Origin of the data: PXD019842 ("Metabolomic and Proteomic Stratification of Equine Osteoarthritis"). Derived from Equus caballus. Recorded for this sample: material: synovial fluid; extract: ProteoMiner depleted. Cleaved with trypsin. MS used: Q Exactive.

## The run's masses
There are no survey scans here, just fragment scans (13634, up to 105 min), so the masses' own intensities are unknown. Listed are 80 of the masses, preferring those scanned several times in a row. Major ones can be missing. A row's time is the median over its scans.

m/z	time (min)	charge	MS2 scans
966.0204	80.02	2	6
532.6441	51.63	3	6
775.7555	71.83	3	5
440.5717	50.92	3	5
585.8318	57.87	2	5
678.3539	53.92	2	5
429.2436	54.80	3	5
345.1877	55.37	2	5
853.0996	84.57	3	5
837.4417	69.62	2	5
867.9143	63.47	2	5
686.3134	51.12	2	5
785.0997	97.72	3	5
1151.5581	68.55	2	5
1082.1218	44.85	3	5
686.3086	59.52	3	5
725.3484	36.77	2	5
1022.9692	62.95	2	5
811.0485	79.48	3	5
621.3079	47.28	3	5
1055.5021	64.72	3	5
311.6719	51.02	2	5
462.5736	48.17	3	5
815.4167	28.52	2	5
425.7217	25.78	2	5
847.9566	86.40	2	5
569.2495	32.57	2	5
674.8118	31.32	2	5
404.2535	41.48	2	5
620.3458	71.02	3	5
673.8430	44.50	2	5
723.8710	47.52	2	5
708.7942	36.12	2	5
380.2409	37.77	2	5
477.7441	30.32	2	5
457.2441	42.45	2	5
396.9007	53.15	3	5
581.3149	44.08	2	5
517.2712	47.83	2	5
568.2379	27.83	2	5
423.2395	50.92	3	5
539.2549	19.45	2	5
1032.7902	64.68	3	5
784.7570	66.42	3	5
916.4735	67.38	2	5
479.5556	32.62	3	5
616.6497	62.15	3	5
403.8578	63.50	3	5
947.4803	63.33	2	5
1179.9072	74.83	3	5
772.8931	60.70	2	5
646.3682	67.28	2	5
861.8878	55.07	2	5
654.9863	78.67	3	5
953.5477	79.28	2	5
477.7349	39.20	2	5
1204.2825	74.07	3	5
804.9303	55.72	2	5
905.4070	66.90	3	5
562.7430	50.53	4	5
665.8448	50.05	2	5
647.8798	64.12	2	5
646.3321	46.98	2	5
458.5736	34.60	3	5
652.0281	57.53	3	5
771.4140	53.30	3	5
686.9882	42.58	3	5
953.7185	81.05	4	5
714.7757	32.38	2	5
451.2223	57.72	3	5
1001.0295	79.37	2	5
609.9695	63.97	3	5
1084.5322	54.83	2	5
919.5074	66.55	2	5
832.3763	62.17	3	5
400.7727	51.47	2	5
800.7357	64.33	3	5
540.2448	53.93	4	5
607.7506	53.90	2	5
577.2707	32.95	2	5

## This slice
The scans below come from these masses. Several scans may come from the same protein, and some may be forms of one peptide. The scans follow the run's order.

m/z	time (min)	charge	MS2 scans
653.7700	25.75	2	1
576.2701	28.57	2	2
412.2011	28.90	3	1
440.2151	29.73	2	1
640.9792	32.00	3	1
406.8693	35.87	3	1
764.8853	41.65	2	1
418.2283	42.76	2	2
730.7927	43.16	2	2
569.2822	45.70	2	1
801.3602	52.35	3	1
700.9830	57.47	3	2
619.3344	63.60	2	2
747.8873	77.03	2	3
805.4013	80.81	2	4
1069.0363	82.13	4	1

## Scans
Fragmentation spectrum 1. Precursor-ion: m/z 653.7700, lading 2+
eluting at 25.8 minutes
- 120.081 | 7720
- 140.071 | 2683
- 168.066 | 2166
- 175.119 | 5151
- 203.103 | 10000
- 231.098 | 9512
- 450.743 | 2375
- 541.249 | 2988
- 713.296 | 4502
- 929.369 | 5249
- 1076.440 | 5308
Peptide candidates:
* TEFSEGDNHDR (confidence 99%)
Protein: Clusterin (CLU, Q29482)
Fragment annotation: {"120.081": "immonium F", "175.119": "y1", "203.103": "a2", "231.098": "b2", "541.249": "y4", "713.296": "y6", "929.369": "y8", "1076.440": "y9"}

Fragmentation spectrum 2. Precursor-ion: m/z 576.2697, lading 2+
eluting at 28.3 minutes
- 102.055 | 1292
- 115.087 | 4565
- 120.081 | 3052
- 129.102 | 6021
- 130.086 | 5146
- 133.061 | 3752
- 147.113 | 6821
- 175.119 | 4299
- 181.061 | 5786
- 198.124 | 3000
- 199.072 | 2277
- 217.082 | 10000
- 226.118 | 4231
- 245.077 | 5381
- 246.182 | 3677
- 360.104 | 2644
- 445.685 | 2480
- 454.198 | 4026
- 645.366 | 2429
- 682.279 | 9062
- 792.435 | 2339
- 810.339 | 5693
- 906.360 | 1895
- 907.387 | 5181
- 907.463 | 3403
Peptide candidates:
* DQ(deam)DFNREVK (confidence 95%)
Protein: Prothrombin (F2, F7BFJ1)
Fragment annotation: {"102.055": "immonium E", "120.081": "immonium F", "129.102": "y1-H2O", "130.086": "y1-NH3", "147.113": "y1", "217.082": "a2", "245.077": "b2", "246.182": "y2", "360.104": "b3", "645.366": "y5", "792.435": "y6", "906.360": "b7", "907.463": "y7"}

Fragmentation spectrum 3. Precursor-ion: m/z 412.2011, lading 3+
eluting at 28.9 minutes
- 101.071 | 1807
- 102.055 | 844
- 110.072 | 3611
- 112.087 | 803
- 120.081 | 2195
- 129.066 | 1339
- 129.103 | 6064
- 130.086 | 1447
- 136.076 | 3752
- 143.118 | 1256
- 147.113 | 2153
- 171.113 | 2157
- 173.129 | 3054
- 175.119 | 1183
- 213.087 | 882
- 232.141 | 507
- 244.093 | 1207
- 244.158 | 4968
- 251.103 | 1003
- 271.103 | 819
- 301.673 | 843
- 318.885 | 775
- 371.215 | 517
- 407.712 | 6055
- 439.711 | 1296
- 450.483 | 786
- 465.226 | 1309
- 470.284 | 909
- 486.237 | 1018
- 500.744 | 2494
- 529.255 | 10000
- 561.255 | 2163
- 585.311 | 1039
Peptide candidates:
* LGADM(ox)EDVRGR (confidence 99%)
Protein: Apolipoprotein E (APOE, F6VBP9)
Fragment annotation: {"102.055": "immonium E", "112.087": "immonium R-NH3", "143.118": "a2", "171.113": "b2", "175.119": "y1", "232.141": "y2", "244.093": "internal GAD", "244.158": "y4++", "301.673": "y5++", "371.215": "y3-NH3", "407.712": "y7-CH4SO++", "439.711": "y7++", "470.284": "y4-NH3", "529.255": "y10-CH4SO++", "561.255": "y10++", "585.311": "y5-NH3"}

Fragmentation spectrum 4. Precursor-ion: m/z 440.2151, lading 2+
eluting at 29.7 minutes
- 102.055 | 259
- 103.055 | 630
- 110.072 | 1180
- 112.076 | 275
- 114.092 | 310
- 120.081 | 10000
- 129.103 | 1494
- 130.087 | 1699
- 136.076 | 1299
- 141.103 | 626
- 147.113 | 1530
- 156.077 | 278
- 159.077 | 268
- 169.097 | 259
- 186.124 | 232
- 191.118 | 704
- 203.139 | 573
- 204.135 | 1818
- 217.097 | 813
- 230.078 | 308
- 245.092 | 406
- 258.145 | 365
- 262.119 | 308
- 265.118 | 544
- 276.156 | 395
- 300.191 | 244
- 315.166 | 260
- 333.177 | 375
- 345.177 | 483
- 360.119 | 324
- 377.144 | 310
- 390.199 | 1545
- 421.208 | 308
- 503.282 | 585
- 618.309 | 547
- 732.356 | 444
Peptide candidates:
* FNDLGE(cam)K (confidence 70%)
* anything else (confidence 30%)
Protein: Albumin (ALB, P35747), if the peptide is right
Fragment annotation: {"120.081": "immonium F", "129.103": "y1-H2O", "130.087": "y1-NH3", "147.113": "y1", "230.078": "internal ND", "245.092": "b2-NH3", "262.119": "b2", "315.166": "y2-H2O", "333.177": "y2", "360.119": "b3-NH3", "377.144": "b3", "390.199": "y3", "503.282": "y4", "618.309": "y5", "732.356": "y6"}

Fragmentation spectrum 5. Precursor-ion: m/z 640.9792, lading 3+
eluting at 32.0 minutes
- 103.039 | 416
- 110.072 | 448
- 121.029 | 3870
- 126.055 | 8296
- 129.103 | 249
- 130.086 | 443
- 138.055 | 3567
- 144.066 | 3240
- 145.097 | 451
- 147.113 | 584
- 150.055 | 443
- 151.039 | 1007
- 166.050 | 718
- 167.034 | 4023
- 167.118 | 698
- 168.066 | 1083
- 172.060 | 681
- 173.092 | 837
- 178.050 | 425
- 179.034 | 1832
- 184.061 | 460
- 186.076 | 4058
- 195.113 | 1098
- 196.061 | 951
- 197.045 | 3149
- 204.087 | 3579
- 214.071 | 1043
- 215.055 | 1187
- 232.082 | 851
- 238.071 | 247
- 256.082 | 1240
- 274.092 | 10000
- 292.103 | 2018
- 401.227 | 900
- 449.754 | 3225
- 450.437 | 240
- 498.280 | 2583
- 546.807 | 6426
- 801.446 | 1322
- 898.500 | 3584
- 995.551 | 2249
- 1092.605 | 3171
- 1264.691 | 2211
Peptide candidates:
* TAPPPPGASQTIK plus O-linked sugar of composition HexNAc1Hex1NeuAc1 (+656.228 Da), site not determined (confidence 90%)
Protein: Uncharacterized protein (A0A9L0SX36)
Fragment annotation: {"129.103": "y1-H2O", "130.086": "y1-NH3", "138.055": "oxonium HexNAc fragment", "144.066": "oxonium HexNAc fragment", "145.097": "a2", "147.113": "y1", "167.118": "internal PP-CO", "168.066": "oxonium HexNAc-2H2O", "173.092": "b2", "186.076": "oxonium HexNAc-H2O", "195.113": "internal PP", "204.087": "oxonium HexNAc", "274.092": "oxonium NeuAc-H2O", "292.103": "oxonium NeuAc", "401.227": "y8++", "449.754": "y9++", "498.280": "y10++", "546.807": "y11++", "801.446": "y8", "898.500": "y9", "995.551": "y10", "1092.605": "y11", "1264.691": "Y0"}

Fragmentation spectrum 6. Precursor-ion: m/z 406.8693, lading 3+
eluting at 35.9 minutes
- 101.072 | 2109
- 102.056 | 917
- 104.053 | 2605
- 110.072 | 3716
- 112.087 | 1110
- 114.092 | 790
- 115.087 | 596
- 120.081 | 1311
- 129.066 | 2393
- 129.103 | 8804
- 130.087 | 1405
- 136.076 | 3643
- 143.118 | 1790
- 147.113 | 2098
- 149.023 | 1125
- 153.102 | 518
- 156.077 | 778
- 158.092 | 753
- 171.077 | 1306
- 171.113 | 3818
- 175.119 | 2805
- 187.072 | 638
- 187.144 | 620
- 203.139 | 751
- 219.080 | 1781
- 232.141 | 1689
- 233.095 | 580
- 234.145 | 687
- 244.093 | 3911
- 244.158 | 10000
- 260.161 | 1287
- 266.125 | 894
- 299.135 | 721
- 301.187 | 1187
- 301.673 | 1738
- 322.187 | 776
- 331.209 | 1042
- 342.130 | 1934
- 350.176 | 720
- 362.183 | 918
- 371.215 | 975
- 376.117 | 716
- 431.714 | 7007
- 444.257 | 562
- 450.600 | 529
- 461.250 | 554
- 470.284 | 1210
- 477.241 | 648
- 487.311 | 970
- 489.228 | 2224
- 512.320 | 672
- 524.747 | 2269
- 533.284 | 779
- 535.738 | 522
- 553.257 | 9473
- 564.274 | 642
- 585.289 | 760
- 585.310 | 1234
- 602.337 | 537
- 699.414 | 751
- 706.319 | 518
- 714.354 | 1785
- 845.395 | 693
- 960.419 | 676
Against scan 3, this peptide measures about 16.00 Da lighter. The peaks in common include scan 3's b2, y1, y2, y4++ and y5++. Moved by the same mass, divided by the ion's charge: that scan's y7++ to 431.714, y10++ to 553.257.
Peptide candidates:
* LGADMEDVRGR (confidence 99%)
Protein: Apolipoprotein E (APOE, F6VBP9)
Fragment annotation: {"101.072": "internal GA-CO", "102.056": "immonium E", "104.053": "immonium M", "112.087": "immonium R-NH3", "129.066": "internal GA", "143.118": "a2", "153.102": "b2-H2O", "158.092": "y1-NH3", "171.113": "b2", "175.119": "y1", "187.072": "internal AD", "232.141": "y2", "244.093": "internal GAD", "244.158": "y4++", "301.673": "y5++", "371.215": "y3-NH3", "376.117": "internal DME", "431.714": "y7++", "470.284": "y4-NH3", "487.311": "y4", "489.228": "y8++", "524.747": "y9++", "553.257": "y10++", "585.310": "y5-NH3", "602.337": "y5", "714.354": "y6-NH3", "845.395": "y7-NH3", "960.419": "y8-NH3"}

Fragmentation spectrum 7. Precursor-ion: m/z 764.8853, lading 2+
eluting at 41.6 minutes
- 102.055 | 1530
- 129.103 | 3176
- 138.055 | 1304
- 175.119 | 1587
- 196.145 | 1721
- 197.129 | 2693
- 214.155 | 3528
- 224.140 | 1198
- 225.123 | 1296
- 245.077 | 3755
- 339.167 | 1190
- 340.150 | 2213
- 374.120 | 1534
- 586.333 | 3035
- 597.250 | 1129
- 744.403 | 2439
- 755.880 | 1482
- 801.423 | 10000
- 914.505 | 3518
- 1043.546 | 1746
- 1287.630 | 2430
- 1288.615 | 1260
Peptide candidates:
* QLDEELGGTPVQSR (confidence 99%)
Protein: Gelsolin (GSN, Q28372)
Fragment annotation: {"102.055": "immonium E", "175.119": "y1", "197.129": "internal PV", "214.155": "a2", "224.140": "b2-H2O", "225.123": "b2-NH3", "245.077": "internal DE", "339.167": "b3-H2O", "340.150": "b3-NH3", "374.120": "internal DEE", "586.333": "y5", "597.250": "b5-H2O", "744.403": "y7", "755.880": "precursor-H2O++", "801.423": "y8", "914.505": "y9", "1043.546": "y10", "1287.630": "y12"}

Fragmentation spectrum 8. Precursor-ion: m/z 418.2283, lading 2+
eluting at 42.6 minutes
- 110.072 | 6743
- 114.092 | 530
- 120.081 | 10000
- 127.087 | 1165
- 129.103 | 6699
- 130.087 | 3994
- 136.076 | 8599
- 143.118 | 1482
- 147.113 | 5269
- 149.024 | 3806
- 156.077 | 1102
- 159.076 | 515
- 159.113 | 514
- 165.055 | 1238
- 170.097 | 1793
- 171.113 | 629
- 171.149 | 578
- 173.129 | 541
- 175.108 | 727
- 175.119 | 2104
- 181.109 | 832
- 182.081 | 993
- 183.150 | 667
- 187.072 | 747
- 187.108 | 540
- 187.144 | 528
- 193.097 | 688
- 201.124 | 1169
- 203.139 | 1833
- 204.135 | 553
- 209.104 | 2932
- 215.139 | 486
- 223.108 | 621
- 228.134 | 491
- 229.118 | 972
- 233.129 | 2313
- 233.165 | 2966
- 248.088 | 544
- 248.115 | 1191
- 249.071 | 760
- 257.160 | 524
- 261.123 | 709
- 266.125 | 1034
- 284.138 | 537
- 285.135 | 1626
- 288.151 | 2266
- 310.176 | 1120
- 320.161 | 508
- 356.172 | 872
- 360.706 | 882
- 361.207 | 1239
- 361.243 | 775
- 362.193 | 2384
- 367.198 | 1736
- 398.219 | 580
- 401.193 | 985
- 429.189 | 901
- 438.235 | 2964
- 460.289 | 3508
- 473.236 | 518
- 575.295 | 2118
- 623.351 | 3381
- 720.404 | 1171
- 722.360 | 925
Peptide candidates:
* LFHAGYK (confidence 99%)
Protein: Prothrombin (F2, F7BFJ1)
Fragment annotation: {"110.072": "immonium H", "120.081": "immonium F", "129.103": "y1-H2O", "130.087": "y1-NH3", "136.076": "immonium Y", "147.113": "y1", "181.109": "internal HA-CO", "209.104": "internal HA", "233.165": "a2", "266.125": "internal HAG", "285.135": "internal FH", "288.151": "y5++", "310.176": "y2", "356.172": "internal FHA", "367.198": "y3", "398.219": "b3", "429.189": "internal HAGY", "438.235": "y4", "575.295": "y5", "722.360": "y6"}

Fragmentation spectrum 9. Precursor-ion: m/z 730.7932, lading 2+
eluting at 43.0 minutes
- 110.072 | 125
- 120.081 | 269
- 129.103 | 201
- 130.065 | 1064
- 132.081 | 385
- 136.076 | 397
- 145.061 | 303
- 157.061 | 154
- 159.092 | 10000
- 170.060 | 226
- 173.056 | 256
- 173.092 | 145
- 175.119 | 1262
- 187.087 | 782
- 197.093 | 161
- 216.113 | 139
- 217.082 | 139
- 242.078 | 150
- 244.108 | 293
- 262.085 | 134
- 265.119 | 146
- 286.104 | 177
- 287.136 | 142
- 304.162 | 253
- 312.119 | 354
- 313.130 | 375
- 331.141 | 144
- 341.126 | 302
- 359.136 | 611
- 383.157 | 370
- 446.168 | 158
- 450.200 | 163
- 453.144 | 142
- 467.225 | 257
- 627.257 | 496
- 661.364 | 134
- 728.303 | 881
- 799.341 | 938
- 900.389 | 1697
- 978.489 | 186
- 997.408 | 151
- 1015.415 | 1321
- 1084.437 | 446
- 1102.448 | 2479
Peptide candidates:
* DGWSDTATC(cam)YER (confidence 99%)
Protein: Complement factor H (CFH, F7E3H8)
Fragment annotation: {"136.076": "immonium Y", "145.061": "a2", "159.092": "immonium W", "173.056": "b2", "173.092": "internal TA", "175.119": "y1", "216.113": "internal GW-CO", "217.082": "internal DT", "244.108": "internal GW", "262.085": "internal TC(cam)", "287.136": "y2-NH3", "304.162": "y2", "331.141": "a3", "341.126": "b3-H2O", "359.136": "b3", "446.168": "b4", "450.200": "y3-NH3", "453.144": "internal C(cam)YE", "467.225": "y3", "627.257": "y4", "728.303": "y5", "799.341": "y6", "900.389": "y7", "997.408": "y8-H2O", "1015.415": "y8", "1084.437": "y9-H2O", "1102.448": "y9"}

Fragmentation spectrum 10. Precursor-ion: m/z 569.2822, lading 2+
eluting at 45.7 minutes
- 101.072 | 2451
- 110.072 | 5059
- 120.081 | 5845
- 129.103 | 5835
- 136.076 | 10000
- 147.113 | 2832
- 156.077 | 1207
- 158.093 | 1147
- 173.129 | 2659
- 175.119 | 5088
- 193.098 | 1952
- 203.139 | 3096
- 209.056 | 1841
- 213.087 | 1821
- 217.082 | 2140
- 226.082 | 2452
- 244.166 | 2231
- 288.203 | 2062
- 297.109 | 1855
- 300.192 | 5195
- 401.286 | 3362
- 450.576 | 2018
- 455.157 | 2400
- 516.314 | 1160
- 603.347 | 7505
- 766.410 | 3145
Peptide candidates:
* ENQYSDLLR (confidence 99%)
Protein: Carboxypeptidase B2 (CPB2, A0A5F5PLV2)
Fragment annotation: {"101.072": "immonium Q", "136.076": "immonium Y", "158.093": "y1-NH3", "175.119": "y1", "226.082": "b2-H2O", "288.203": "y2", "401.286": "y3", "516.314": "y4", "603.347": "y5", "766.410": "y6"}

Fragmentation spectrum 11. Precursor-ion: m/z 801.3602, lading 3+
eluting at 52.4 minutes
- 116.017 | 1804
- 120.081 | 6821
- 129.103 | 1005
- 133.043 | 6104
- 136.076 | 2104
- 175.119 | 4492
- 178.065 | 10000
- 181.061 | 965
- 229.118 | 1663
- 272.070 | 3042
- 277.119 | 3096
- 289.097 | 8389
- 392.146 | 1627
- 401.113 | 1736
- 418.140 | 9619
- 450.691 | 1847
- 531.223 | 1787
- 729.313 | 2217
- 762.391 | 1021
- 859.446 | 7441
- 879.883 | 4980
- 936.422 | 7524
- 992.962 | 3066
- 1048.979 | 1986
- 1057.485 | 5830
Peptide candidates:
* C(cam)QEILSVDC(cam)STNNPSQMQLR + a sodium ion in place of a proton (+21.982 Da) (site open) (confidence 40%)
* anything else (confidence 60%)
Protein: Clusterin (CLU, Q29482), if the peptide is right
Fragment annotation: {"133.043": "a1", "175.119": "y1", "272.070": "b2-NH3", "289.097": "b2", "401.113": "b3-NH3", "418.140": "b3", "531.223": "b4", "762.391": "y6", "859.446": "y7", "879.883": "y15++", "936.422": "y16++", "992.962": "y17++", "1048.979": "y18-NH3++", "1057.485": "y18++"}

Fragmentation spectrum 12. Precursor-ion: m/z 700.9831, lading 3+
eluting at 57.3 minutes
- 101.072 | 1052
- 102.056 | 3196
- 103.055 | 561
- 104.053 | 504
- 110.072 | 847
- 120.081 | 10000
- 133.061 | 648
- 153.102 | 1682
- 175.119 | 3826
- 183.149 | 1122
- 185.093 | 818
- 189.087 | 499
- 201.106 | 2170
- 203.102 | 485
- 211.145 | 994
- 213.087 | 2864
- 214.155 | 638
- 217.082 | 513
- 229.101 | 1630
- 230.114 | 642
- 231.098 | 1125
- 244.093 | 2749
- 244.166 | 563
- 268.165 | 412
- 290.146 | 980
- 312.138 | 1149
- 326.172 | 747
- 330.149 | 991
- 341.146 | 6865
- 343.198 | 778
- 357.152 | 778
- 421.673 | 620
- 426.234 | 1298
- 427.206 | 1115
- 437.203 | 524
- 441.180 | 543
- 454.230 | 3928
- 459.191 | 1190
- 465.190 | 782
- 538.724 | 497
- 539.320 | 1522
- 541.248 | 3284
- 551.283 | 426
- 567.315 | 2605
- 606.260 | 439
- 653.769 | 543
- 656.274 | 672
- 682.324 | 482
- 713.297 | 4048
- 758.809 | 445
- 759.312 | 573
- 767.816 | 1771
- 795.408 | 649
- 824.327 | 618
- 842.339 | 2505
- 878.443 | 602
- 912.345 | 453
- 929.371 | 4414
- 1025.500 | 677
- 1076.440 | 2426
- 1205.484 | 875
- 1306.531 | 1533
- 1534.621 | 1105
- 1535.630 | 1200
Relative to scan 1, this peptide measures about 794.40 Da heavier. The peaks in common include scan 1's y1, y4, y6, y8 and y9. Shifted by that mass: that scan's b2 to 1025.500 (b9 here).
Peptide candidates:
* LPDQLPMTEFSEGDNHDR (confidence 99%)
Protein: Clusterin (CLU, Q29482)
Fragment annotation: {"101.072": "immonium Q", "102.056": "immonium E", "104.053": "immonium M", "110.072": "immonium H", "120.081": "immonium F", "175.119": "y1", "183.149": "a2", "185.093": "internal PD-CO", "189.087": "internal SE-CO", "201.106": "internal PM-CO", "203.102": "internal TE-CO", "211.145": "b2", "213.087": "internal PD", "217.082": "internal SE", "229.101": "internal PM", "231.098": "internal TE", "244.093": "internal DQ", "290.146": "y2", "312.138": "internal PMT-H2O", "326.172": "b3", "330.149": "internal PMT", "341.146": "internal PDQ", "357.152": "y6++", "421.673": "y7++", "426.234": "a4", "427.206": "y3", "437.203": "b4-NH3", "454.230": "b4", "459.191": "internal PMTE", "465.190": "y8++", "538.724": "y9++", "539.320": "a5", "541.248": "y4", "551.283": "internal PDQLP", "567.315": "b5", "606.260": "internal PMTEF", "653.769": "y11++", "656.274": "y5", "682.324": "internal PDQLPM", "713.297": "y6", "758.809": "y13-H2O++", "759.312": "y13-H2O++ isotope", "767.816": "y13++", "795.408": "b7", "824.327": "y7-H2O", "842.339": "y7", "878.443": "b8-H2O", "912.345": "y8-NH3", "929.371": "y8", "1025.500": "b9", "1076.440": "y9", "1205.484": "y10", "1306.531": "y11", "1534.621": "y13", "1535.630": "y13 isotope"}

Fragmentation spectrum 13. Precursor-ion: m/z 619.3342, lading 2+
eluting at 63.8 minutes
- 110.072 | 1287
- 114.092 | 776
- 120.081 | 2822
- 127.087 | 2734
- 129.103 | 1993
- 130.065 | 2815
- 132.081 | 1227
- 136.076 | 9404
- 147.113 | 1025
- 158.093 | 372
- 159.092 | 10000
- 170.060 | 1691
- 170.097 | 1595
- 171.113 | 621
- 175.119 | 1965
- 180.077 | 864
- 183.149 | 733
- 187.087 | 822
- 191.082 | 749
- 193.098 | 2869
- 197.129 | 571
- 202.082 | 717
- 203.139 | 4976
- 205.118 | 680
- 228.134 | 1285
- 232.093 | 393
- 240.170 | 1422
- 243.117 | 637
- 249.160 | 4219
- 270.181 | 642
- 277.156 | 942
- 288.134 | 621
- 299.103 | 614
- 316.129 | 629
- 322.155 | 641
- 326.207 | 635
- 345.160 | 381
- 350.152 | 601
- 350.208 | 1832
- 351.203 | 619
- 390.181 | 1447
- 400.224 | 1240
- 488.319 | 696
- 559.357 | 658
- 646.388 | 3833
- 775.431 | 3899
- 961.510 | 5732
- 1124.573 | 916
Peptide candidates:
* IYWESASLLR (confidence 99%)
Protein: Complement C3 (C3, A0A9L0RG95)
Fragment annotation: {"136.076": "immonium Y", "158.093": "y1-NH3", "159.092": "immonium W", "175.119": "y1", "249.160": "a2", "277.156": "b2", "288.134": "internal WE-CO", "316.129": "internal WE", "322.155": "internal YW-CO", "350.152": "internal YW", "488.319": "y4", "559.357": "y5", "646.388": "y6", "775.431": "y7", "961.510": "y8", "1124.573": "y9"}

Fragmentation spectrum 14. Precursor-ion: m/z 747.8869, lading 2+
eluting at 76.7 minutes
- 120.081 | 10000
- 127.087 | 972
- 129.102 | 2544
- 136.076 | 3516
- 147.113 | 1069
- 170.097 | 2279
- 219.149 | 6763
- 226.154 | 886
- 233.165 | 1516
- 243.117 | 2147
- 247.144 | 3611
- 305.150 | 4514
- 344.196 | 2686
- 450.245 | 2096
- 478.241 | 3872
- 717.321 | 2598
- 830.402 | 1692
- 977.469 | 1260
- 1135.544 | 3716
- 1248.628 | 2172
Peptide candidates:
* VFLGTFLYEYSR (confidence 90%)
Protein: Albumin (ALB, P35747)
Fragment annotation: {"120.081": "immonium F", "136.076": "immonium Y", "219.149": "a2", "247.144": "b2", "717.321": "y5", "830.402": "y6", "977.469": "y7", "1135.544": "y9", "1248.628": "y10"}

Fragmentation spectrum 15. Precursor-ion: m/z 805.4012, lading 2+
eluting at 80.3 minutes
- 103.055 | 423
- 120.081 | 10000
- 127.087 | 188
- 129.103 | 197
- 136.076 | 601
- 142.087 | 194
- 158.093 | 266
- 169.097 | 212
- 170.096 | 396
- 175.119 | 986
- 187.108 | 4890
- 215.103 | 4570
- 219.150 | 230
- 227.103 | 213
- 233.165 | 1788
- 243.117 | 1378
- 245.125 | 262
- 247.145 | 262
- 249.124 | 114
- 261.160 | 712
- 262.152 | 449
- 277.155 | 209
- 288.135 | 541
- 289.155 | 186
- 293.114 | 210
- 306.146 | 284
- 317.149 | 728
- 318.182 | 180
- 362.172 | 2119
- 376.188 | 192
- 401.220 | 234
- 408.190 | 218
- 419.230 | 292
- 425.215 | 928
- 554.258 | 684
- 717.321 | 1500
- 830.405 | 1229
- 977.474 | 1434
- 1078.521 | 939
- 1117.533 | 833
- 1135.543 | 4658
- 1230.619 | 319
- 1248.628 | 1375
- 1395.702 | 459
Relative to scan 14, the neutral mass is about 115.03 Da heavier. Recurring here: that scan's y5, y6, y7, y9 and y10. Moved by the same mass: that scan's b2 to 362.172 (b3 here).
Peptide candidates:
* DVFLGTFLYEYSR (confidence 99%)
Protein: Albumin (ALB, P35747)
Fragment annotation: {"120.081": "immonium F", "136.076": "immonium Y", "158.093": "y1-NH3", "175.119": "y1", "187.108": "a2", "215.103": "b2", "219.150": "internal VF-CO", "233.165": "internal FL-CO", "245.125": "y2-NH3", "247.145": "internal VF", "249.124": "internal TF", "261.160": "internal FL", "262.152": "y2", "277.155": "internal LY", "288.135": "internal GTF-H2O", "293.114": "internal YE", "306.146": "internal GTF", "318.182": "internal FLG", "362.172": "b3", "408.190": "y3-NH3", "419.230": "internal FLGT", "425.215": "y3", "554.258": "y4", "717.321": "y5", "830.405": "y6", "977.474": "y7", "1078.521": "y8", "1117.533": "y9-H2O", "1135.543": "y9", "1230.619": "y10-H2O", "1248.628": "y10", "1395.702": "y11"}

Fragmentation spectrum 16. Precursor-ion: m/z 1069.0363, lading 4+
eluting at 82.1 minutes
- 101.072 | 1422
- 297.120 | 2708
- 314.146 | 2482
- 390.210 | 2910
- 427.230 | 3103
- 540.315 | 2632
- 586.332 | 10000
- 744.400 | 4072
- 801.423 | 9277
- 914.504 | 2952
Against scan 7, this peptide measures about 2744.36 Da heavier. Recurring here: scan 7's y5, y7, y8 and y9.
Peptide candidates:
* QGQIIYNWQGAQSTQDEVAASAILTAQLDEELGGTPVQSR (confidence 60%)
* anything else (confidence 40%)
Protein: Gelsolin (GSN, Q28372), if the peptide is right
Fragment annotation: {"101.072": "a1", "297.120": "b3-NH3", "314.146": "b3", "390.210": "y3", "427.230": "b4", "540.315": "b5", "586.332": "y5", "744.400": "y7", "801.423": "y8", "914.504": "y9"}

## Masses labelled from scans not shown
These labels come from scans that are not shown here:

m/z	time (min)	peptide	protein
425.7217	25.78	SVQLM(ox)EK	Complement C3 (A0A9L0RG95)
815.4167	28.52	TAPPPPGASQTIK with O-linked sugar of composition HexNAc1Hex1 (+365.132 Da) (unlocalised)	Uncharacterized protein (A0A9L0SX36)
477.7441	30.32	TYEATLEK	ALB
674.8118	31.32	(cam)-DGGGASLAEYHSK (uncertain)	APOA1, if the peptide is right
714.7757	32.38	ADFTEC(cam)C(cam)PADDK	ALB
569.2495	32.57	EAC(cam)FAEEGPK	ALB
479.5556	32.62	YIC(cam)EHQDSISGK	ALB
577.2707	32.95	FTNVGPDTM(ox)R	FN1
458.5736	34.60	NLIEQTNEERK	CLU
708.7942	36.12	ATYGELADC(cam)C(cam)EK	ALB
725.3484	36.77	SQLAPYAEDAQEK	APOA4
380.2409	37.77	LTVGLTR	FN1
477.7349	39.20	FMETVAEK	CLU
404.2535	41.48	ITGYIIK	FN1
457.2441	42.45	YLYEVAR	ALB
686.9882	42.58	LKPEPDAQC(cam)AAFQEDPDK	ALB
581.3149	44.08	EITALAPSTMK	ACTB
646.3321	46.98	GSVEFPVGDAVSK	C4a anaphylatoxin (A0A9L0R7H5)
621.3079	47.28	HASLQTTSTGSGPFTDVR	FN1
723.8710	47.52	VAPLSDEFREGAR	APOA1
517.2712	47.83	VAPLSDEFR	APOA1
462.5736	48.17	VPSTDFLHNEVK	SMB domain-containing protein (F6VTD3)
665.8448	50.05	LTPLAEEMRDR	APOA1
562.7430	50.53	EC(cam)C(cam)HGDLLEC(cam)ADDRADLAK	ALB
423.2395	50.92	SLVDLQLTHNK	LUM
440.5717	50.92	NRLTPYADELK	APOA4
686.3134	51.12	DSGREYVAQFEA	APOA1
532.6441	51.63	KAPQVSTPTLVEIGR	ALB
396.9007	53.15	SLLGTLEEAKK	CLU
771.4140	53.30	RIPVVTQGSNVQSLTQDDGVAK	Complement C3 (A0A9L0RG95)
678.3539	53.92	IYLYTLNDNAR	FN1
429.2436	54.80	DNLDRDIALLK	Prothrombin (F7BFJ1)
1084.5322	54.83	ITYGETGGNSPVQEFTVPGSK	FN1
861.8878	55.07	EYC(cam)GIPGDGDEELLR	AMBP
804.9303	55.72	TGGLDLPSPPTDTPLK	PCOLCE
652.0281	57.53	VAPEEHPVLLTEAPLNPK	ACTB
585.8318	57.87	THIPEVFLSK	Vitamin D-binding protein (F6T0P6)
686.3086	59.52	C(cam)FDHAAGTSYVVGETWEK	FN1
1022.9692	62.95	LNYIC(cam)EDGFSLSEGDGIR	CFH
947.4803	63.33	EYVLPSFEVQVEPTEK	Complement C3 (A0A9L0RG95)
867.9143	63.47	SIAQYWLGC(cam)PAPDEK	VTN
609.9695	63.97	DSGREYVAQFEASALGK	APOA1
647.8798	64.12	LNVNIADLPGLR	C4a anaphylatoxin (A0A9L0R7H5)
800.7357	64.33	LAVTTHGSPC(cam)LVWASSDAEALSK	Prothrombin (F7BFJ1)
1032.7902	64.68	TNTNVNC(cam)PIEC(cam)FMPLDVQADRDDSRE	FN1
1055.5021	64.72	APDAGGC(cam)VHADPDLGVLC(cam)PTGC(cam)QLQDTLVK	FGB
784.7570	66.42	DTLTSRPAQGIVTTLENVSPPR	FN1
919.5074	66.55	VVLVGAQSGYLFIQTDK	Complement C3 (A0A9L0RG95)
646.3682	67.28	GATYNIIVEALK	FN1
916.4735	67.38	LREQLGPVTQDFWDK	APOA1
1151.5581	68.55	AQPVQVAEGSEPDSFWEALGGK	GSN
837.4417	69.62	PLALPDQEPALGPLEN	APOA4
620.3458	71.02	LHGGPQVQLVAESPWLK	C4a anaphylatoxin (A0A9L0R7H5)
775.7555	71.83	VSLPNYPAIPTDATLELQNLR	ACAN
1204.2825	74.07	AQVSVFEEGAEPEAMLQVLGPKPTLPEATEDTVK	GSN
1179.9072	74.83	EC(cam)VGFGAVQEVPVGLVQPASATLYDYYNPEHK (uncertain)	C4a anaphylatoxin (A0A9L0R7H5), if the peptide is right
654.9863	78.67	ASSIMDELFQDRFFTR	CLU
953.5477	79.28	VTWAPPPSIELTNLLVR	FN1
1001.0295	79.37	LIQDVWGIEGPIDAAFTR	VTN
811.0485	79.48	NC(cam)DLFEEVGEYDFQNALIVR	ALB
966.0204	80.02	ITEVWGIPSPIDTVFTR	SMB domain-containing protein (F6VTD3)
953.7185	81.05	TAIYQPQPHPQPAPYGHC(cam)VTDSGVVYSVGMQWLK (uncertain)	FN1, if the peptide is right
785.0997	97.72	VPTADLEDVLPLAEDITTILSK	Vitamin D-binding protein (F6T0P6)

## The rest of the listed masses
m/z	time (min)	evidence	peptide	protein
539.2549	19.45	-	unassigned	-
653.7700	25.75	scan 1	TEFSEGDNHDR	CLU
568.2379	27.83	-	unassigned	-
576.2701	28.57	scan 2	DQ(deam)DFNREVK	Prothrombin (F7BFJ1)
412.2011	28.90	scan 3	LGADM(ox)EDVRGR	APOE
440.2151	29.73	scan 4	FNDLGE(cam)K (uncertain)	ALB, if the peptide is right
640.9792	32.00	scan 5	TAPPPPGASQTIK and O-linked sugar of composition HexNAc1Hex1NeuAc1 (+656.228 Da), position not fixed by the fragments	Uncharacterized protein (A0A9L0SX36)
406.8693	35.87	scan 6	LGADMEDVRGR	APOE
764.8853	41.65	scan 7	QLDEELGGTPVQSR	GSN
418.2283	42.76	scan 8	LFHAGYK	Prothrombin (F7BFJ1)
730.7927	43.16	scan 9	DGWSDTATC(cam)YER	CFH
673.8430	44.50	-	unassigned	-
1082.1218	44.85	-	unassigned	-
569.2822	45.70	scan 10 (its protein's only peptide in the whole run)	ENQYSDLLR	CPB2 (rests on one peptide)
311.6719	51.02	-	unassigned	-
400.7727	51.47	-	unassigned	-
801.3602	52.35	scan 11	C(cam)QEILSVDC(cam)STNNPSQMQLR and a sodium ion in place of a proton (+21.982 Da), position not fixed by the fragments (only a guess)	CLU, if the peptide is right
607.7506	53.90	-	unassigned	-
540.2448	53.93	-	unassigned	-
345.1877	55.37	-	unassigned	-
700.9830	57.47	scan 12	LPDQLPMTEFSEGDNHDR	CLU
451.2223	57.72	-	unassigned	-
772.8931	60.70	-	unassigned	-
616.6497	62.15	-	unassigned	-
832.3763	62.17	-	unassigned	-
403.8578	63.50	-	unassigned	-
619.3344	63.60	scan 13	IYWESASLLR	Complement C3 (A0A9L0RG95)
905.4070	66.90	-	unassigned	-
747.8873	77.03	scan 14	VFLGTFLYEYSR	ALB
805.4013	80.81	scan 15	DVFLGTFLYEYSR	ALB
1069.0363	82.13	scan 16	QGQIIYNWQGAQSTQDEVAASAILTAQLDEELGGTPVQSR (uncertain)	GSN, if the peptide is right
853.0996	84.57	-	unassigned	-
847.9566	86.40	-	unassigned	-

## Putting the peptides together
- Scans 1 and 12: 2 peptides of Clusterin (CLU, Q29482). These scans cover residues 265-282 of its 449 residues. Scan 11 may belong here too.
- Scans 2 and 8: 2 peptides of Prothrombin (F2, F7BFJ1). These scans cover residues 248-256 and 492-498 of its 622 residues.
- Scans 14 and 15: 2 peptides of Albumin (ALB, P35747). These scans cover residues 347-359 of its 607 residues. Scan 4 may belong here too.